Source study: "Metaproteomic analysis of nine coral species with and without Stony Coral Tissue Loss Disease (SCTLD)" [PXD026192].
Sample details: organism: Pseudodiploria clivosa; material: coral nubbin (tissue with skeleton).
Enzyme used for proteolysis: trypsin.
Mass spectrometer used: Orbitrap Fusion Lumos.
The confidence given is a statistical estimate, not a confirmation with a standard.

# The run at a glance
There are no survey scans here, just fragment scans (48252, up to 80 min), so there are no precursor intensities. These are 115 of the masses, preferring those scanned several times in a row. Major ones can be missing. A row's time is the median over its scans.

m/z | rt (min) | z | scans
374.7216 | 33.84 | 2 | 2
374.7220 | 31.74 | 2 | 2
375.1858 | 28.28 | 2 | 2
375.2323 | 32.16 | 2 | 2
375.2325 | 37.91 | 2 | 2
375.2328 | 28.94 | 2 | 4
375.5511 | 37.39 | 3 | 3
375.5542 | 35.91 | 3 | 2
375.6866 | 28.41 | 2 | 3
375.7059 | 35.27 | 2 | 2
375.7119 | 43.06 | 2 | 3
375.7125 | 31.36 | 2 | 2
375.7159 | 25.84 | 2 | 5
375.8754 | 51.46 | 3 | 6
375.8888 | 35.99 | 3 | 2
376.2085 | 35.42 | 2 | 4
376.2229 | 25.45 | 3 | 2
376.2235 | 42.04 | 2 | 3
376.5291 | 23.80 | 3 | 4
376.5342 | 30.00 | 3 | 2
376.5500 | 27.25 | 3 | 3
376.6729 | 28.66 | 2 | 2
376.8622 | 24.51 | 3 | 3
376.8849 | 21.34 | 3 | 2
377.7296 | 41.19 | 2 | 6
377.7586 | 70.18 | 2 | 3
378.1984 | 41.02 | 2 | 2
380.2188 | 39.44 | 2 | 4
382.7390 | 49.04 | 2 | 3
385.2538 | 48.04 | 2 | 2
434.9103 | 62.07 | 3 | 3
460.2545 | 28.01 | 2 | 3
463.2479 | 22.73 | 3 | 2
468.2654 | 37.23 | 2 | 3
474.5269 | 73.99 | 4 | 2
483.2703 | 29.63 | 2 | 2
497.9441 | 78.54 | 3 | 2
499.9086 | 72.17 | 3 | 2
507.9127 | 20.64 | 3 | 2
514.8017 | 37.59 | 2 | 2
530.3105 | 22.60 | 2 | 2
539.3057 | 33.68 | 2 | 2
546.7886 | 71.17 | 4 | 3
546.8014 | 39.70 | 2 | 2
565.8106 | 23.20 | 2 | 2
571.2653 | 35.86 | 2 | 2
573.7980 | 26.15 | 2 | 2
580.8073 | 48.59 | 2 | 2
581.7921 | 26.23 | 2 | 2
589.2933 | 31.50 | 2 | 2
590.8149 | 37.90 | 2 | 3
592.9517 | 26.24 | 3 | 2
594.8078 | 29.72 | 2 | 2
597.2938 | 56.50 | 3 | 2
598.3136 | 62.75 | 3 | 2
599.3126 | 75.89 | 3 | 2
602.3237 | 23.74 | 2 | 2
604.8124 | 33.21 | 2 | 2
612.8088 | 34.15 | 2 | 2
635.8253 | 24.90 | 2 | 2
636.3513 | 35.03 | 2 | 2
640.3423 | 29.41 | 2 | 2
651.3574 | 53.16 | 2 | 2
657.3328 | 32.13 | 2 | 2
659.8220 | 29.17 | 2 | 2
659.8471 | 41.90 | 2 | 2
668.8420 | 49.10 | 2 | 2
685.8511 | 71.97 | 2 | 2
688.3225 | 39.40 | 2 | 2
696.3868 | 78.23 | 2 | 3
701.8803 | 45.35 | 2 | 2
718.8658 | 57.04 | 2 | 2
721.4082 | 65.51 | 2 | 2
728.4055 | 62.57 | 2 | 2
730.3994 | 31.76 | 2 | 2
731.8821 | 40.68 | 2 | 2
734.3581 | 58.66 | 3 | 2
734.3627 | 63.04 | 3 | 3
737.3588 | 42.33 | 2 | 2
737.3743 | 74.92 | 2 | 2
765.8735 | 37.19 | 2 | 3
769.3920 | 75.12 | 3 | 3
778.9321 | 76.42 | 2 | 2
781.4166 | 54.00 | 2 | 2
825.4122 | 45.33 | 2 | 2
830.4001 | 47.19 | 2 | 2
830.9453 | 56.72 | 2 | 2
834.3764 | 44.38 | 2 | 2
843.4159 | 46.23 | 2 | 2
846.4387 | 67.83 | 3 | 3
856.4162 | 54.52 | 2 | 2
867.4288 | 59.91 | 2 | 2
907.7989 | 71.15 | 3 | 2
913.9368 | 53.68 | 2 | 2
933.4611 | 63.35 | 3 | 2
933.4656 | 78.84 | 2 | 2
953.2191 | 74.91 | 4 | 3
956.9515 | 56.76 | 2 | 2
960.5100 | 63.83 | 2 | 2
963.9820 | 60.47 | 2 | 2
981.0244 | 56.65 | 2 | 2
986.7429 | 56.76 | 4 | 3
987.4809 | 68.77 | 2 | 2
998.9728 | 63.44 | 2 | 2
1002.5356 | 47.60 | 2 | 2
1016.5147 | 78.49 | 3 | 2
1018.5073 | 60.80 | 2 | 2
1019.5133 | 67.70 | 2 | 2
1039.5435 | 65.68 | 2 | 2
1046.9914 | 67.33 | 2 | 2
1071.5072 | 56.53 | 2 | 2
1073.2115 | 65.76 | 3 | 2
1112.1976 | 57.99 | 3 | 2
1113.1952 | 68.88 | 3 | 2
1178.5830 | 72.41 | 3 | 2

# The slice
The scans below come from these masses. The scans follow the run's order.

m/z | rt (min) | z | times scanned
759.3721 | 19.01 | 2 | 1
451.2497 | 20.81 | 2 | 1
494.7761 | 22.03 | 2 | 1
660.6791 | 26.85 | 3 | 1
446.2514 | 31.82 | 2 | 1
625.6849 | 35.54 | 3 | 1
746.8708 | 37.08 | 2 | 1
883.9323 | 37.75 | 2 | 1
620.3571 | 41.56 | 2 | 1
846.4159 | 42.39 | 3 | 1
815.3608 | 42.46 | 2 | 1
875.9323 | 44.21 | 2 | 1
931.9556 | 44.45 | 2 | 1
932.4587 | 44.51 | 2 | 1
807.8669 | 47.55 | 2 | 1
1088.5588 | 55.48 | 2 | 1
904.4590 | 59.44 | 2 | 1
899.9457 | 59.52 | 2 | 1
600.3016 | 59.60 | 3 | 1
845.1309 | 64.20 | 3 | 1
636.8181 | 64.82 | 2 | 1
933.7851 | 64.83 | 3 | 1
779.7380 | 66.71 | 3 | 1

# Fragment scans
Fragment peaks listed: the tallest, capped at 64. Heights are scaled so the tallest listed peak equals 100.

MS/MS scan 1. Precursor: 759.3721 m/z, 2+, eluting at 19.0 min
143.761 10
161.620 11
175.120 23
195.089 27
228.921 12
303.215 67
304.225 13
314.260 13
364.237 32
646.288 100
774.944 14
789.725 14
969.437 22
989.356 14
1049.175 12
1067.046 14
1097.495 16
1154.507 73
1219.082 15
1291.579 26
Rank 1: IIHGQGYSDEDKR (prob. 0.99)
Identified fragments:
y1: 175.120
y2: 303.215
y8: 969.437
y9: 1097.495
y10: 1154.507
y11: 1291.579
y11²⁺: 646.288
b3: 364.237
int HG: 195.089

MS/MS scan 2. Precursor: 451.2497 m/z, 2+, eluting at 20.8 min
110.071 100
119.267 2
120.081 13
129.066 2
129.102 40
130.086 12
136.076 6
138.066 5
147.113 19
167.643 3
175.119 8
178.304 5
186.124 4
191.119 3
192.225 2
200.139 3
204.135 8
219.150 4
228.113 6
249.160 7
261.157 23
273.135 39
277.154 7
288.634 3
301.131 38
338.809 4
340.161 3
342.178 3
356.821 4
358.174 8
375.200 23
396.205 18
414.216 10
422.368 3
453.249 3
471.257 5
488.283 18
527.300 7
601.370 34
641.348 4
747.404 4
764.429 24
Rank 1: HYILNGGK (prob. 0.99)
Identified fragments:
y1: 147.113
y2: 204.135
y3: 261.157
y4: 375.200
y5: 488.283
y6: 601.370
y7: 764.429
b2: 301.131
b3: 414.216
b4: 527.300
b5: 641.348
y1-H2O: 129.102
y1-NH3: 130.086
y2-H2O: 186.124
y4-NH3: 358.174
y5-NH3: 471.257
y7-NH3: 747.404
b3-H2O: 396.205
a2: 273.135
int YI-CO: 249.160
int YI: 277.154
int LNGG: 342.178
immonium H: 110.071
immonium Y: 136.076

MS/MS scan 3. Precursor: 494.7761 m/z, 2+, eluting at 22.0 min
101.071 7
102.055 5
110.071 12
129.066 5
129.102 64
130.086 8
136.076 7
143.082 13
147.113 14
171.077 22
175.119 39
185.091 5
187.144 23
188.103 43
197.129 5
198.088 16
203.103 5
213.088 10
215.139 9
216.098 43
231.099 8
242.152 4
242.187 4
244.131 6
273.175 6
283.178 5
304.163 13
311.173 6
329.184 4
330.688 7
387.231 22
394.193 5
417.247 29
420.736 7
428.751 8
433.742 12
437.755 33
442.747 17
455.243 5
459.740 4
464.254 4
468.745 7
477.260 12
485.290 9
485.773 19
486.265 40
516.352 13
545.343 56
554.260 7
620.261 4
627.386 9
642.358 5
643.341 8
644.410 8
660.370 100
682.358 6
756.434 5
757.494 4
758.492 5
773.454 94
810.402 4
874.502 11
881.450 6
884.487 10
Rank 1: NTLDKIER (prob. 0.99)
Identified fragments:
y1: 175.119
y2: 304.163
y3: 417.247
y4: 545.343
y4²⁺: 273.175
y5: 660.370
y5²⁺: 330.688
y6: 773.454
y6²⁺: 387.231
y7: 874.502
y7²⁺: 437.755
b2: 216.098
b3: 329.184
y5-H2O: 642.358
y5-NH3: 643.341
y6-NH3: 756.434
y7-H2O²⁺: 428.751
b2-H2O: 198.088
b3-H2O: 311.173
a2: 188.103
prec-H2O²⁺: 485.773
prec-NH3²⁺: 486.265
int TL-CO: 187.144
int TL-H2O: 197.129
int TL: 215.139
int KI: 242.187
int DK: 244.131
immonium E: 102.055

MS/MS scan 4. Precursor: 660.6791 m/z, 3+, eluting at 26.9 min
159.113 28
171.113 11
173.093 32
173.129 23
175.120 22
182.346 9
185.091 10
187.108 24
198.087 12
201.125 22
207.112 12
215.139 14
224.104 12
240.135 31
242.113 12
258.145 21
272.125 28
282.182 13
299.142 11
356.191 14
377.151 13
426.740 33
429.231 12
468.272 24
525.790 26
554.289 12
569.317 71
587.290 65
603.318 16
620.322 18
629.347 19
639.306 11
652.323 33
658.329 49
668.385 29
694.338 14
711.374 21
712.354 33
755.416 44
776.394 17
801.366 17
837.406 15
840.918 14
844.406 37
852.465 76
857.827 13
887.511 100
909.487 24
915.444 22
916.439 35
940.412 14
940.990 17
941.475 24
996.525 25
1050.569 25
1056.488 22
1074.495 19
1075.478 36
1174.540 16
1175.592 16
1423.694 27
Rank 1: VSIEKPSDQSGPSVTGHVR (prob. 0.99)
Identified fragments:
y1: 175.120
y4: 468.272
y5: 569.317
y6: 668.385
y7: 755.416
y8: 852.465
y8²⁺: 426.740
y9: 909.487
y10: 996.525
y14: 1423.694
y14²⁺: 712.354
y15²⁺: 776.394
y16²⁺: 840.918
y18²⁺: 940.990
b2: 187.108
b4: 429.231
y11-NH3²⁺: 554.289
b3-H2O: 282.182
a2: 159.113
int SGP-H2O: 224.104
int VTG-H2O: 240.135
int SGP: 242.113
int VTG: 258.145

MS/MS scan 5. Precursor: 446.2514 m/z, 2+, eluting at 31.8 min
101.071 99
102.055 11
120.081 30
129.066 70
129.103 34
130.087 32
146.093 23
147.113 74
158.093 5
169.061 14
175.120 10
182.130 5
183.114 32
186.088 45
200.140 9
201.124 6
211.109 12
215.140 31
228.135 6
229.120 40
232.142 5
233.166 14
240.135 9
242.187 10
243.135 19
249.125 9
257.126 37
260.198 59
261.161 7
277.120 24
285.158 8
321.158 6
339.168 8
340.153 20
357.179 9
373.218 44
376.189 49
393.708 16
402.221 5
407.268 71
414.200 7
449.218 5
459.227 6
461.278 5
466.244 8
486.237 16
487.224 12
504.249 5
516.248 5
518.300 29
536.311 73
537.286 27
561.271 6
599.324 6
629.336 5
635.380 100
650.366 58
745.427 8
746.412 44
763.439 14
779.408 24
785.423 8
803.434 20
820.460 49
Rank 1: AGQVEFLK (prob. 0.99)
Identified fragments:
y1: 147.113
y2: 260.198
y3: 407.268
y4: 536.311
y5: 635.380
y6: 763.439
y7: 820.460
b2: 129.066
b3: 257.126
y1-H2O: 129.103
y1-NH3: 130.087
y2-H2O: 242.187
y4-H2O: 518.300
y6-H2O: 745.427
y6-NH3: 746.412
y6-H2O²⁺: 373.218
y7-NH3: 803.434
y7-NH3²⁺: 402.221
b4-NH3: 339.168
a2: 101.071
int GQ-CO: 158.093
int GQ: 186.088
int QV-CO: 200.140
int VE-CO: 201.124
int VE-H2O: 211.109
int QV: 228.135
int VE: 229.120
int FL-CO: 233.166
int EF-CO: 249.125
int FL: 261.161
int EF: 277.120
int GQV: 285.158
int QVE: 357.179
int VEF: 376.189
int GQVE: 414.200
int QVEF: 504.249
immonium E: 102.055
immonium F: 120.081

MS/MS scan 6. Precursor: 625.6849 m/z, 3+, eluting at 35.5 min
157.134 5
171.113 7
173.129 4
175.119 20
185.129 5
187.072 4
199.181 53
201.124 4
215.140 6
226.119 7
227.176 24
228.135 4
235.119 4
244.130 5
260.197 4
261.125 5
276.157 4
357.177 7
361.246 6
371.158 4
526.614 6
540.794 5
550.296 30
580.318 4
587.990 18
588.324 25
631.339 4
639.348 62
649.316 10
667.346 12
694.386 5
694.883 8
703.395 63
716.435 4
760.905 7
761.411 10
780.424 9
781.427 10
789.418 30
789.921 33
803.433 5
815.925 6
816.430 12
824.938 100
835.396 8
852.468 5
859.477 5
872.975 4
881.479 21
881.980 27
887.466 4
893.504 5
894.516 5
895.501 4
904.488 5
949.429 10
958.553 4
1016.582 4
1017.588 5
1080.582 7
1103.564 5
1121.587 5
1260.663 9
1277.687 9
Rank 1: ILAGDKPYITTEELRR (prob. 0.99)
Identified fragments:
y1: 175.119
y6: 803.433
y7: 904.488
y10: 1277.687
y10²⁺: 639.348
y11²⁺: 703.395
y12²⁺: 760.905
y13²⁺: 789.418
y13³⁺: 526.614
y14²⁺: 824.938
y14³⁺: 550.296
y15²⁺: 881.479
y15³⁺: 587.990
b2: 227.176
y7-NH3: 887.466
y10-NH3: 1260.663
y11-H2O²⁺: 694.386
y11-NH3²⁺: 694.883
y14-H2O²⁺: 815.925
y14-NH3²⁺: 816.430
y15-NH3²⁺: 872.975
a2: 199.181
int LA-CO: 157.134
int LA: 185.129
int IT: 215.140
int DK: 244.130
int PY: 261.125
int LAGD: 357.177
y15³⁺ isotope: 588.324
y12²⁺ isotope: 761.411
y13²⁺ isotope: 789.921
y15²⁺ isotope: 881.980

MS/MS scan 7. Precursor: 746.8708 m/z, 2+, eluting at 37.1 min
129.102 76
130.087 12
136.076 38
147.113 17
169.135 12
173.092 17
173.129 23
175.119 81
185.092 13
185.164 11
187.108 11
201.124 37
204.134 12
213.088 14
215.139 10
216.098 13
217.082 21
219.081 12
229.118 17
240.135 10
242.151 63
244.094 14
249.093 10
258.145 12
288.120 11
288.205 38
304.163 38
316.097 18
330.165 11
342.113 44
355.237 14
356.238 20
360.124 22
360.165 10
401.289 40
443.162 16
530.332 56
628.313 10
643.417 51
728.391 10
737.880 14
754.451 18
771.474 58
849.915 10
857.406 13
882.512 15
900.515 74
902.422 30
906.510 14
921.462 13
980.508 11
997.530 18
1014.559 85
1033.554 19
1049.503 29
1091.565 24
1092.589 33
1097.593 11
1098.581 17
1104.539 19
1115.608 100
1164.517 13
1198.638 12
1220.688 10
Rank 1: ETM[Oxidation]TNEQLEIIR (prob. 0.99)
Identified fragments:
y1: 175.119
y2: 288.205
y3: 401.289
y4: 530.332
y5: 643.417
y6: 771.474
y7: 900.515
y8: 1014.559
y9: 1115.608
y6-NH3: 754.451
y7-H2O: 882.512
y8-NH3: 997.530
y9-H2O: 1097.593
y9-NH3: 1098.581
y10-CH4SO: 1198.638
b2-H2O: 213.088
b3-H2O: 360.124
int TN: 216.098
int QL: 242.151
int NE: 244.094
int TM[Oxidation]: 249.093

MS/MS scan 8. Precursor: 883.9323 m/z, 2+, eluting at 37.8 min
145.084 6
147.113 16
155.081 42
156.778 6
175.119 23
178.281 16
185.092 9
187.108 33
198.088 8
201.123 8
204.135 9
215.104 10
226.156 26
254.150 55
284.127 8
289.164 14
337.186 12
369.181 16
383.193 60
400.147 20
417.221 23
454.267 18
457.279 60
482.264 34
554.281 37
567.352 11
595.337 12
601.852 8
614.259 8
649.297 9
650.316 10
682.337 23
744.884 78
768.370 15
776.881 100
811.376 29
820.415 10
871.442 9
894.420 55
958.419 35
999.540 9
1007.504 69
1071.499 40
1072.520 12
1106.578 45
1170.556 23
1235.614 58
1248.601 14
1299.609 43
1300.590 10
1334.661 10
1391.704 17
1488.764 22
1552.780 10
Rank 1: DVPGVEVLM[Oxidation]EQHQNR (prob. 0.99)
Identified fragments:
y1: 175.119
y2: 289.164
y3: 417.221
y4: 554.281
y5: 682.337
y6: 811.376
y7: 958.419
y8: 1071.499
y9: 1170.556
y10: 1299.609
y10²⁺: 650.316
y13: 1552.780
y13²⁺: 776.881
b2: 215.104
b4: 369.181
y7-CH4SO: 894.420
y8-CH4SO: 1007.504
y9-CH4SO: 1106.578
y10-CH4SO: 1235.614
y12-CH4SO: 1391.704
y13-CH4SO: 1488.764
y13-CH4SO²⁺: 744.884
y13-NH3²⁺: 768.370
a2: 187.108
int VPG: 254.150
int PGVE: 383.193
int PGVEV: 482.264

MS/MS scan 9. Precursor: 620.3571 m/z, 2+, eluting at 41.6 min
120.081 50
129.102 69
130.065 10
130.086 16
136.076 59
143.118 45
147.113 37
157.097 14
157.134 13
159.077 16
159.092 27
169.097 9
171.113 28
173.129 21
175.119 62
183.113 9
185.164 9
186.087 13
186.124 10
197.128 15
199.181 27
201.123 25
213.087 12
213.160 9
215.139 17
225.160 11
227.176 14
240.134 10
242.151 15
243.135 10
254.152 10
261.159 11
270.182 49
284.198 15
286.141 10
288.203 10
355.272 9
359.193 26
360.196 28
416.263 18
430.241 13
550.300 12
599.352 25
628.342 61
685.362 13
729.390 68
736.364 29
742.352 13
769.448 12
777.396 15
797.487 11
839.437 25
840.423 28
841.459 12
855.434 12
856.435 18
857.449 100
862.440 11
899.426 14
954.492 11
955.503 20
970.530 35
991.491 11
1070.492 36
Rank 1: VGLIQTPDQLR (prob. 0.99)
Identified fragments:
y1: 175.119
y2: 288.203
y3: 416.263
y5: 628.342
y6: 729.390
y7: 857.449
y8: 970.530
b2: 157.097
b3: 270.182
y7-H2O: 839.437
y7-NH3: 840.423
a2: 129.102
int GLI: 284.198

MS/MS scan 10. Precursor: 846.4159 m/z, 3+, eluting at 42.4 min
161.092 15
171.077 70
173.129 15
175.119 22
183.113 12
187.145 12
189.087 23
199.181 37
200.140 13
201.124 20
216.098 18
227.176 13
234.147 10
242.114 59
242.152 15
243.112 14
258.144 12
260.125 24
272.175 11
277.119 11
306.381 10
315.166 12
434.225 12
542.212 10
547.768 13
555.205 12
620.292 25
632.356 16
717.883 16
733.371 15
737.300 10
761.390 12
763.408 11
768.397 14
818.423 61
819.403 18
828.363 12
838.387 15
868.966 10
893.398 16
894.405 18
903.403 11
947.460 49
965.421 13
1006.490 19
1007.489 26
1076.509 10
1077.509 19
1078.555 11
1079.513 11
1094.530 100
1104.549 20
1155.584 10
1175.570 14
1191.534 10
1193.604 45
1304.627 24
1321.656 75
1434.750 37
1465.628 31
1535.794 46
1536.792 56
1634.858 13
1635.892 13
Rank 1: STAADNQNTVTIQVFEGERPMTK (prob. 0.99)
Identified fragments:
y5: 632.356
y6: 761.390
y7: 818.423
y8: 947.460
y9: 1094.530
y9²⁺: 547.768
y10: 1193.604
y11: 1321.656
y12: 1434.750
y12²⁺: 717.883
y13: 1535.794
y13²⁺: 768.397
y14: 1634.858
b2: 189.087
b3: 260.125
y9-H2O: 1076.509
y9-NH3: 1077.509
y11-NH3: 1304.627
b2-H2O: 171.077
b3-H2O: 242.114
a2: 161.092
int TV-CO: 173.129
int TV-H2O: 183.113
int TV: 201.124
int NT: 216.098
int IQ: 242.152
int FE: 277.119
int NTV: 315.166
y13 isotope: 1536.792

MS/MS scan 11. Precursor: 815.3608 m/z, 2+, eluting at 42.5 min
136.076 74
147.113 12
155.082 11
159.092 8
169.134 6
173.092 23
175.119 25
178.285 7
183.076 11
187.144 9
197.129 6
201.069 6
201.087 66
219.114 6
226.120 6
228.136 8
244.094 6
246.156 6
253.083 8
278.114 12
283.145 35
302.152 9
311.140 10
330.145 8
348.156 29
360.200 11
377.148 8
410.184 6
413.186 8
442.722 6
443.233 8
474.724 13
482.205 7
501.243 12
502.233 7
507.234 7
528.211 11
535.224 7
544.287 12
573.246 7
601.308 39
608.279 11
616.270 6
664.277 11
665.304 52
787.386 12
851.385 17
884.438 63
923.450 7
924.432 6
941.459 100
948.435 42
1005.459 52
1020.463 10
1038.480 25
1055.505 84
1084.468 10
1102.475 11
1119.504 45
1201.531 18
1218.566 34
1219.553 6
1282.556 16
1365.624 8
Rank 1: EAFYNGPWGTM[Oxidation]NAR (prob. 0.99)
Identified fragments:
y1: 175.119
y2: 246.156
y3: 360.200
y4: 507.234
y5: 608.279
y6: 665.304
y7: 851.385
y8: 948.435
y8²⁺: 474.724
y9: 1005.459
y10: 1119.504
y11: 1282.556
b2: 201.087
b3: 348.156
y5-CH4SO: 544.287
y6-CH4SO: 601.308
y7-CH4SO: 787.386
y8-CH4SO: 884.438
y8-CH4SO²⁺: 442.722
y9-CH4SO: 941.459
y10-CH4SO: 1055.505
y10-NH3: 1102.475
y11-CH4SO: 1218.566
b2-H2O: 183.076
b3-H2O: 330.145
b6-H2O: 664.277
a2: 173.092
int GP: 155.082
int AF: 219.114
int YN: 278.114
int FY-CO: 283.145
int FY: 311.140
int FYNG: 482.205
immonium Y: 136.076
immonium W: 159.092

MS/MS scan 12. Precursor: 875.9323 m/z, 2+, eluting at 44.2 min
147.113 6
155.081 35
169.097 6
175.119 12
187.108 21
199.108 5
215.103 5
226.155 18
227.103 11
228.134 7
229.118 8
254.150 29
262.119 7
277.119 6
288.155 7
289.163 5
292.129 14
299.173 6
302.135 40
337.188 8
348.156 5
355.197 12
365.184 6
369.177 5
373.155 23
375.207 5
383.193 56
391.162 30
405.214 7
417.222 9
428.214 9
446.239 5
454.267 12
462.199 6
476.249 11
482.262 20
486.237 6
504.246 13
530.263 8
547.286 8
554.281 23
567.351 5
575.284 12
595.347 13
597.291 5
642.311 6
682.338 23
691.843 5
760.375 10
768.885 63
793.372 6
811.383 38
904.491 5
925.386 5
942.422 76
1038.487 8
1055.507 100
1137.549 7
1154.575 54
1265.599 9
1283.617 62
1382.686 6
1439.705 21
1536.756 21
Compared with scan 8, the neutral mass is about 16.00 Da lighter. Shared peaks include scan 8's b2, b4, y1, y2, y3, y4, y5 and y6. Moved by the same mass, divided by the ion's charge: scan 8's y7 to 942.422, y8 to 1055.507, y9 to 1154.575, y10 to 1283.617, y10²⁺ to 642.311.
Rank 1: DVPGVEVLMEQHQNR (prob. 0.99)
Identified fragments:
y1: 175.119
y2: 289.163
y3: 417.222
y4: 554.281
y5: 682.338
y6: 811.383
y7: 942.422
y8: 1055.507
y9: 1154.575
y10: 1283.617
y10²⁺: 642.311
y11: 1382.686
y11²⁺: 691.843
y12: 1439.705
y13: 1536.756
y13²⁺: 768.885
b2: 215.103
b4: 369.177
b6: 597.291
y6-H2O: 793.372
y7-NH3: 925.386
y8-NH3: 1038.487
y9-NH3: 1137.549
y10-H2O: 1265.599
y13-NH3²⁺: 760.375
a2: 187.108
int PG: 155.081
int VE: 229.118
int VPG: 254.150
int PGVE: 383.193
int PGVEV: 482.262
int PGVEVL: 595.347

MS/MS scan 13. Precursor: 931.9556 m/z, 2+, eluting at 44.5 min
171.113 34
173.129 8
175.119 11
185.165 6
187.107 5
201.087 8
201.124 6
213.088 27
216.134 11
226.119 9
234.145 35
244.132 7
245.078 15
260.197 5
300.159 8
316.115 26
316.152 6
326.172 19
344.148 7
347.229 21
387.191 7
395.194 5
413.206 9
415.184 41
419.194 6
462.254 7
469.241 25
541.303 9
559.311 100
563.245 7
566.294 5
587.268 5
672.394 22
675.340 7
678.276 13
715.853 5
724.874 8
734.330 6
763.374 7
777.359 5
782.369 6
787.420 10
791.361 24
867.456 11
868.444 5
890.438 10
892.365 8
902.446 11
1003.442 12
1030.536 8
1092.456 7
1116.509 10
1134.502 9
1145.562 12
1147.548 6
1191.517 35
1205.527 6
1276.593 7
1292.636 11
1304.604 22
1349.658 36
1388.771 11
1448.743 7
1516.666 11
Rank 1: VAEDVGFDKN[Deamidated]DIPDLSK (prob. 0.99)
Identified fragments:
y2: 234.145
y3: 347.229
y4: 462.254
y5: 559.311
y6: 672.394
y7: 787.420
y8: 902.446
y9: 1030.536
y10: 1145.562
y11: 1292.636
y12: 1349.658
y12²⁺: 675.340
y13: 1448.743
y13²⁺: 724.874
b2: 171.113
b3: 300.159
b4: 415.184
b11: 1191.517
b12: 1304.604
b14: 1516.666
y2-H2O: 216.134
y5-H2O: 541.303
int LS-CO: 173.129
int AE: 201.087
int LS: 201.124
int PD: 213.088
int DK: 244.132
int ED: 245.078
int AED: 316.115
int DLS: 316.152
int DIP: 326.172
int EDV: 344.148
int PDLS: 413.206
int DVGF: 419.194

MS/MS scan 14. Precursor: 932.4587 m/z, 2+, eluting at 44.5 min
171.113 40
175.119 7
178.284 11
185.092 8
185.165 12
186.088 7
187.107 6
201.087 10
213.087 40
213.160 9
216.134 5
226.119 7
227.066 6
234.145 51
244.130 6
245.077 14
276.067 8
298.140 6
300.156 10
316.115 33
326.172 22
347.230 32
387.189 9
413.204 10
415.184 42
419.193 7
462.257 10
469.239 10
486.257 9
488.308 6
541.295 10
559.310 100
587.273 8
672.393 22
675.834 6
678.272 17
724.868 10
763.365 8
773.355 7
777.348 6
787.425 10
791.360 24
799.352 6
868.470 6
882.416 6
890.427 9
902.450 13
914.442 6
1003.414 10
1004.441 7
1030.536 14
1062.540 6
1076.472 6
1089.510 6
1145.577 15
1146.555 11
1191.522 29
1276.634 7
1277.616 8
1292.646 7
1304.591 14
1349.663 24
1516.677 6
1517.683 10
Rank 1: VAEDVGFDKN[Deamidated]DIPDLSK at M+1 (prob. 0.90)
Identified fragments:
y2: 234.145
y3: 347.230
y4: 462.257
y5: 559.310
y6: 672.393
y7: 787.425
y8: 902.450
y9: 1030.536
y10: 1145.577
y11: 1292.646
y12: 1349.663
y13²⁺: 724.868
y16²⁺: 882.416
b2: 171.113
b3: 300.156
b4: 415.184
b11: 1191.522
b14: 1516.677
y2-H2O: 216.134
y5-H2O: 541.295
a4: 387.189
int PD-CO: 185.092
int AE: 201.087
int PD: 213.087
int ED-H2O: 227.066
int DK: 244.130
int ED: 245.077
int AED: 316.115
int DIP: 326.172
int PDLS: 413.204
int DVGF: 419.193
b14 isotope: 1517.683

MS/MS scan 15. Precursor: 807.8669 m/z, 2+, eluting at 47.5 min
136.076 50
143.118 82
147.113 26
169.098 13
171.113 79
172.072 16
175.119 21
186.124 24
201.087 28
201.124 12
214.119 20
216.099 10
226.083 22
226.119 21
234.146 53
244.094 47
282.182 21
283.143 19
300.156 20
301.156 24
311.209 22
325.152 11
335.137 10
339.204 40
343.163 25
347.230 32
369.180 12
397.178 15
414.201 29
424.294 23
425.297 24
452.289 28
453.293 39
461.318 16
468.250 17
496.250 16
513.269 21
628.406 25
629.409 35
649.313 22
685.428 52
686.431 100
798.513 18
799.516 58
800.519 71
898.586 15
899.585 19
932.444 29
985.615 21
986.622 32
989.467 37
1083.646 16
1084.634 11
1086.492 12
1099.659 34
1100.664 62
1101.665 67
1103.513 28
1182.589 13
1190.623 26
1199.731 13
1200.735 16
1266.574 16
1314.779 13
Rank 1: EAFYNGPWGTMNAR at M+1 (prob. 0.90)
Identified fragments:
y1: 175.119
y6: 649.313
y8: 932.444
y9: 989.467
y10: 1103.513
y11: 1266.574
b2: 201.087
y10-NH3: 1086.492
immonium Y: 136.076

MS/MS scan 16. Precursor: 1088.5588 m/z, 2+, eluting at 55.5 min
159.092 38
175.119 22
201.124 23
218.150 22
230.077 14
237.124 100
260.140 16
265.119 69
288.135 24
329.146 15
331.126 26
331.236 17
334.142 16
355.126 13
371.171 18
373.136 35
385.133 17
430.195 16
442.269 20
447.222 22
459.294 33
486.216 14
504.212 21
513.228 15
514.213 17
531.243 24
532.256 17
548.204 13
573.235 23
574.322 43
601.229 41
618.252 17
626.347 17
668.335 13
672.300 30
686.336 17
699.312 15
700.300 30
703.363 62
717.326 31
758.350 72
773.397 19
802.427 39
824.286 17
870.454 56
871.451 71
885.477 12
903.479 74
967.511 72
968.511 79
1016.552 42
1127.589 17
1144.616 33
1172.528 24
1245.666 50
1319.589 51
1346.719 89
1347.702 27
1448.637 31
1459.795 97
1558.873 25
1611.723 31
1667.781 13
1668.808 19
Rank 1: no peptide assigned

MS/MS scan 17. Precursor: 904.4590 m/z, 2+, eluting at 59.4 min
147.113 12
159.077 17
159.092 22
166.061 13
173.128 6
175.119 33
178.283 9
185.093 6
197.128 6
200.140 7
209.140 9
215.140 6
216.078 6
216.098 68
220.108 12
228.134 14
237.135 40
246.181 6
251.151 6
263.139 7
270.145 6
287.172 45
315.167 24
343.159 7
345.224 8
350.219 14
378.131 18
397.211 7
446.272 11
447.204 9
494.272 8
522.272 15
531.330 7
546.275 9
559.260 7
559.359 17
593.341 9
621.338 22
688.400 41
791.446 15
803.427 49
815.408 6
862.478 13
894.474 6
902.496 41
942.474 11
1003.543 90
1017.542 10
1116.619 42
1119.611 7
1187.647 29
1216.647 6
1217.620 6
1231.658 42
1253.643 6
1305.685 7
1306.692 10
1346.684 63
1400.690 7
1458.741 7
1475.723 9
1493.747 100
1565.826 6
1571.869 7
Rank 1: SAGVFDDLTVDEITAVR (prob. 0.99)
Identified fragments:
y1: 175.119
y3: 345.224
y4: 446.272
y5: 559.359
y6: 688.400
y7: 803.427
y8: 902.496
y9: 1003.543
y10: 1116.619
y11: 1231.658
y12: 1346.684
y13: 1493.747
b2: 159.077
b3: 216.098
b4: 315.167
a4: 287.172
int LT-H2O: 197.128
int LT: 215.140
int AGV: 228.134
int FDD: 378.131

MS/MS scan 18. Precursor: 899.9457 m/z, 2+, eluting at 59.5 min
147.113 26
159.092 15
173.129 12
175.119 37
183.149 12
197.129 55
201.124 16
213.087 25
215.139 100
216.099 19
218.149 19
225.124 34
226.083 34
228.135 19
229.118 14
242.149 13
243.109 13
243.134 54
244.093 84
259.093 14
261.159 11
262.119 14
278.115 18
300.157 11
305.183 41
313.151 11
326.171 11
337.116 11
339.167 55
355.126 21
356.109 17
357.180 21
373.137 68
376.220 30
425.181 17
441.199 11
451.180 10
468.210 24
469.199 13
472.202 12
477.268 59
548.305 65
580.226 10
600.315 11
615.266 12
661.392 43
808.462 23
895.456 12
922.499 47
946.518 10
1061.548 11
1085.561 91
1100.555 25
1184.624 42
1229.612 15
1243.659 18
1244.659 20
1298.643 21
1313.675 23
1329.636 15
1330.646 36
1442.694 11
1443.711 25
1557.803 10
Rank 1: unknown

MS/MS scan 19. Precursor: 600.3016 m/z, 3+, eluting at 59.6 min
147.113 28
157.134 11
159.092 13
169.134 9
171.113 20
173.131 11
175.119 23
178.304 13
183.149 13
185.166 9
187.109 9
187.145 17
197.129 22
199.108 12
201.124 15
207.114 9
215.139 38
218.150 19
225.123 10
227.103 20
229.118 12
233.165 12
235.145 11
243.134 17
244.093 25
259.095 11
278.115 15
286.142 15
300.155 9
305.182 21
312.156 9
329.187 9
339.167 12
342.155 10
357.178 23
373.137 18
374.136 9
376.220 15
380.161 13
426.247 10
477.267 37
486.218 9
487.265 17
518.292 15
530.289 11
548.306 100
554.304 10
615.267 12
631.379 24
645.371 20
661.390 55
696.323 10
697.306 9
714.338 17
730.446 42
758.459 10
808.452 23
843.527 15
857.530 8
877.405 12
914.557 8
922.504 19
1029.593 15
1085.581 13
Rank 1: no confident match

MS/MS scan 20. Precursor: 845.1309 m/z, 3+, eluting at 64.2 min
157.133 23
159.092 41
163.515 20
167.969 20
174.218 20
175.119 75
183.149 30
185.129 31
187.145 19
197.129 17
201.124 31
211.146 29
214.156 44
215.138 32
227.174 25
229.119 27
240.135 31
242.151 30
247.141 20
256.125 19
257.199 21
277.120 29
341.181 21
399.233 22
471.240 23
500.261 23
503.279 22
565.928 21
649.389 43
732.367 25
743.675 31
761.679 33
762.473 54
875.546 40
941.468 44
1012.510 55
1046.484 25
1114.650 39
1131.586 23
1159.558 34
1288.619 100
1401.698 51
Rank 1: LAGADREIDAFELQQILTTATKK at M+1 (prob. 0.90)
Identified fragments:
y6: 649.389
y7: 762.473
y8: 875.546
b2: 185.129
b3: 242.151
b9: 941.468
b9²⁺: 471.240
b10: 1012.510
b11: 1159.558
b12: 1288.619
b13: 1401.698
y2-H2O: 257.199
y10-NH3: 1114.650
a2: 157.133
a3: 214.156
a11: 1131.586
int LT-CO: 187.145
int LT-H2O: 197.129
int ID-CO: 201.124
int LT: 215.138
int IL: 227.174
int ID: 229.119
int FE: 277.120
int REI: 399.233

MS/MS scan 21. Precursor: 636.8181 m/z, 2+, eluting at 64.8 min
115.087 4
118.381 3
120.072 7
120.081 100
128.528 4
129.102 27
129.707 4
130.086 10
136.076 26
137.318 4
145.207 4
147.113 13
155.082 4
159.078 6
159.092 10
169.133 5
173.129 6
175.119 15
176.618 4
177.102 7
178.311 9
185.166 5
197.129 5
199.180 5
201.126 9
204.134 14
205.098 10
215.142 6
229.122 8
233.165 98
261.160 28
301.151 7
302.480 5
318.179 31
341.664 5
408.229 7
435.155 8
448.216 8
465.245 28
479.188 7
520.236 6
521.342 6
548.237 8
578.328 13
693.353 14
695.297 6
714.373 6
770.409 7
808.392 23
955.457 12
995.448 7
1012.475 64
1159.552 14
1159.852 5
Rank 1: LFGFDDIFNGK (prob. 0.99)
Identified fragments:
y1: 147.113
y2: 204.134
y5: 578.328
y6: 693.353
y9: 1012.475
y10: 1159.552
b2: 261.160
b3: 318.179
b4: 465.245
b6: 695.297
b7: 808.392
b8: 955.457
y1-H2O: 129.102
y1-NH3: 130.086
y3-NH3: 301.151
y4-NH3: 448.216
y9-NH3: 995.448
a2: 233.165
int FG-CO: 177.102
int FG: 205.098
int GFDD: 435.155
immonium F: 120.081

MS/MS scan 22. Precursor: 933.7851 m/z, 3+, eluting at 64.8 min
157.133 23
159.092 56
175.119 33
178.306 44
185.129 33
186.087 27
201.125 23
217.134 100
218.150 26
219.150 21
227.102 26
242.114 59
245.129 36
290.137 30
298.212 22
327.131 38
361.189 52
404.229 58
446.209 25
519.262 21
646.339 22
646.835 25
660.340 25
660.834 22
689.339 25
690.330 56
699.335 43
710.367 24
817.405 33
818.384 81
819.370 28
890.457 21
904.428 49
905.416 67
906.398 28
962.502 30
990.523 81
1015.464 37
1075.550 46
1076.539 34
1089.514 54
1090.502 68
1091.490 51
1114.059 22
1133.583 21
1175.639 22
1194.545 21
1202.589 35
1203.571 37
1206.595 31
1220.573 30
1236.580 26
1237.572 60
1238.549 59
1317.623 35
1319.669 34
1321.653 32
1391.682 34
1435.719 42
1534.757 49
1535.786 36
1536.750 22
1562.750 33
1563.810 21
Rank 1: SGPFGQLFRPDN[Deamidated]FVFGQSGAGNNWAK (prob. 0.50) / SGPFGQLFRPDNFVFGQSGAGNN[Deamidated]WAK (prob. 0.20) / SGPFGQIFRPDNFVFGQSGAGNN[Deamidated]WAK (prob. 0.20)
Identified fragments for the leading candidate:
y2: 218.150
y3: 404.229
y6: 689.339
y8: 817.405
y9: 904.428
y11: 1089.514
y12: 1236.580
y17²⁺: 905.416
b3: 242.114
b5: 446.209
b9: 990.523
b11: 1202.589
b12: 1317.623
y2-NH3: 201.125
y10-NH3: 1015.464
int GAG: 186.087
immonium W: 159.092

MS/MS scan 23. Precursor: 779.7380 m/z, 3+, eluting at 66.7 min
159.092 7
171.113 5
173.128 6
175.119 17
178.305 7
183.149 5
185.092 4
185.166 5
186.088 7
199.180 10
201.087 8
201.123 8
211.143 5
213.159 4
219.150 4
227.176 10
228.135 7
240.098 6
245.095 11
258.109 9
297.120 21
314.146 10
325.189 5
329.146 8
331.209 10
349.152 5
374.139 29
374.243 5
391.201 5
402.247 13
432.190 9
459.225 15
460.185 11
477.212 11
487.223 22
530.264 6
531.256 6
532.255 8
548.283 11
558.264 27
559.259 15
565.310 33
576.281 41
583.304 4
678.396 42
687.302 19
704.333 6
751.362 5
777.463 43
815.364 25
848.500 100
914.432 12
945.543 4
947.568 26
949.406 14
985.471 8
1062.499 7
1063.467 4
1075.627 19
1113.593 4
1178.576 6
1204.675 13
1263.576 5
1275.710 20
Rank 1: QGQYSPMAIE[Methyl]E[Methyl]QVAVIYAGVR (prob. 0.85)
Identified fragments:
y1: 175.119
y3: 331.209
y4: 402.247
y5: 565.310
y6: 678.396
y7: 777.463
y8: 848.500
y9: 947.568
y10: 1075.627
b2: 186.088
b3: 314.146
b4: 477.212
y5-NH3: 548.283
b3-NH3: 297.120
b4-NH3: 460.185
int VA: 171.113
int SP: 185.092
int VI-CO: 185.166
int VI: 213.159
int QV: 228.135
int GQY: 349.152
int YAGV: 391.201
int MAIE[Methyl]: 459.225

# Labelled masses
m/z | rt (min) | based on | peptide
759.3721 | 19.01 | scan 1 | IIHGQGYSDEDKR
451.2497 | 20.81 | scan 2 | HYILNGGK
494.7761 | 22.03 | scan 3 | NTLDKIER
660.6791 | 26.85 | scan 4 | VSIEKPSDQSGPSVTGHVR
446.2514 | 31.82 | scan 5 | AGQVEFLK
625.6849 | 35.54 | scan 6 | ILAGDKPYITTEELRR
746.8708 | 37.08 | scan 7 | ETM[Oxidation]TNEQLEIIR
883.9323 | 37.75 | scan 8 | DVPGVEVLM[Oxidation]EQHQNR
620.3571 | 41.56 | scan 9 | VGLIQTPDQLR
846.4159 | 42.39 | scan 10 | STAADNQNTVTIQVFEGERPMTK
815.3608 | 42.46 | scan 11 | EAFYNGPWGTM[Oxidation]NAR
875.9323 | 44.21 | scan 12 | DVPGVEVLMEQHQNR
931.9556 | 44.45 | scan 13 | VAEDVGFDKN[Deamidated]DIPDLSK
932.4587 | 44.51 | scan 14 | VAEDVGFDKN[Deamidated]DIPDLSK at M+1
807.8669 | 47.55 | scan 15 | EAFYNGPWGTMNAR at M+1
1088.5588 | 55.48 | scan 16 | not assigned
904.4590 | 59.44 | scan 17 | SAGVFDDLTVDEITAVR
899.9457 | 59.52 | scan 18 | not assigned
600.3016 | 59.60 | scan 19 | not assigned
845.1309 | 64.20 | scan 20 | LAGADREIDAFELQQILTTATKK at M+1
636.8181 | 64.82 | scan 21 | LFGFDDIFNGK
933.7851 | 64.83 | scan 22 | SGPFGQLFRPDN[Deamidated]FVFGQSGAGNNWAK (site uncertain)
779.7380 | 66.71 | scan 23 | QGQYSPMAIE[Methyl]E[Methyl]QVAVIYAGVR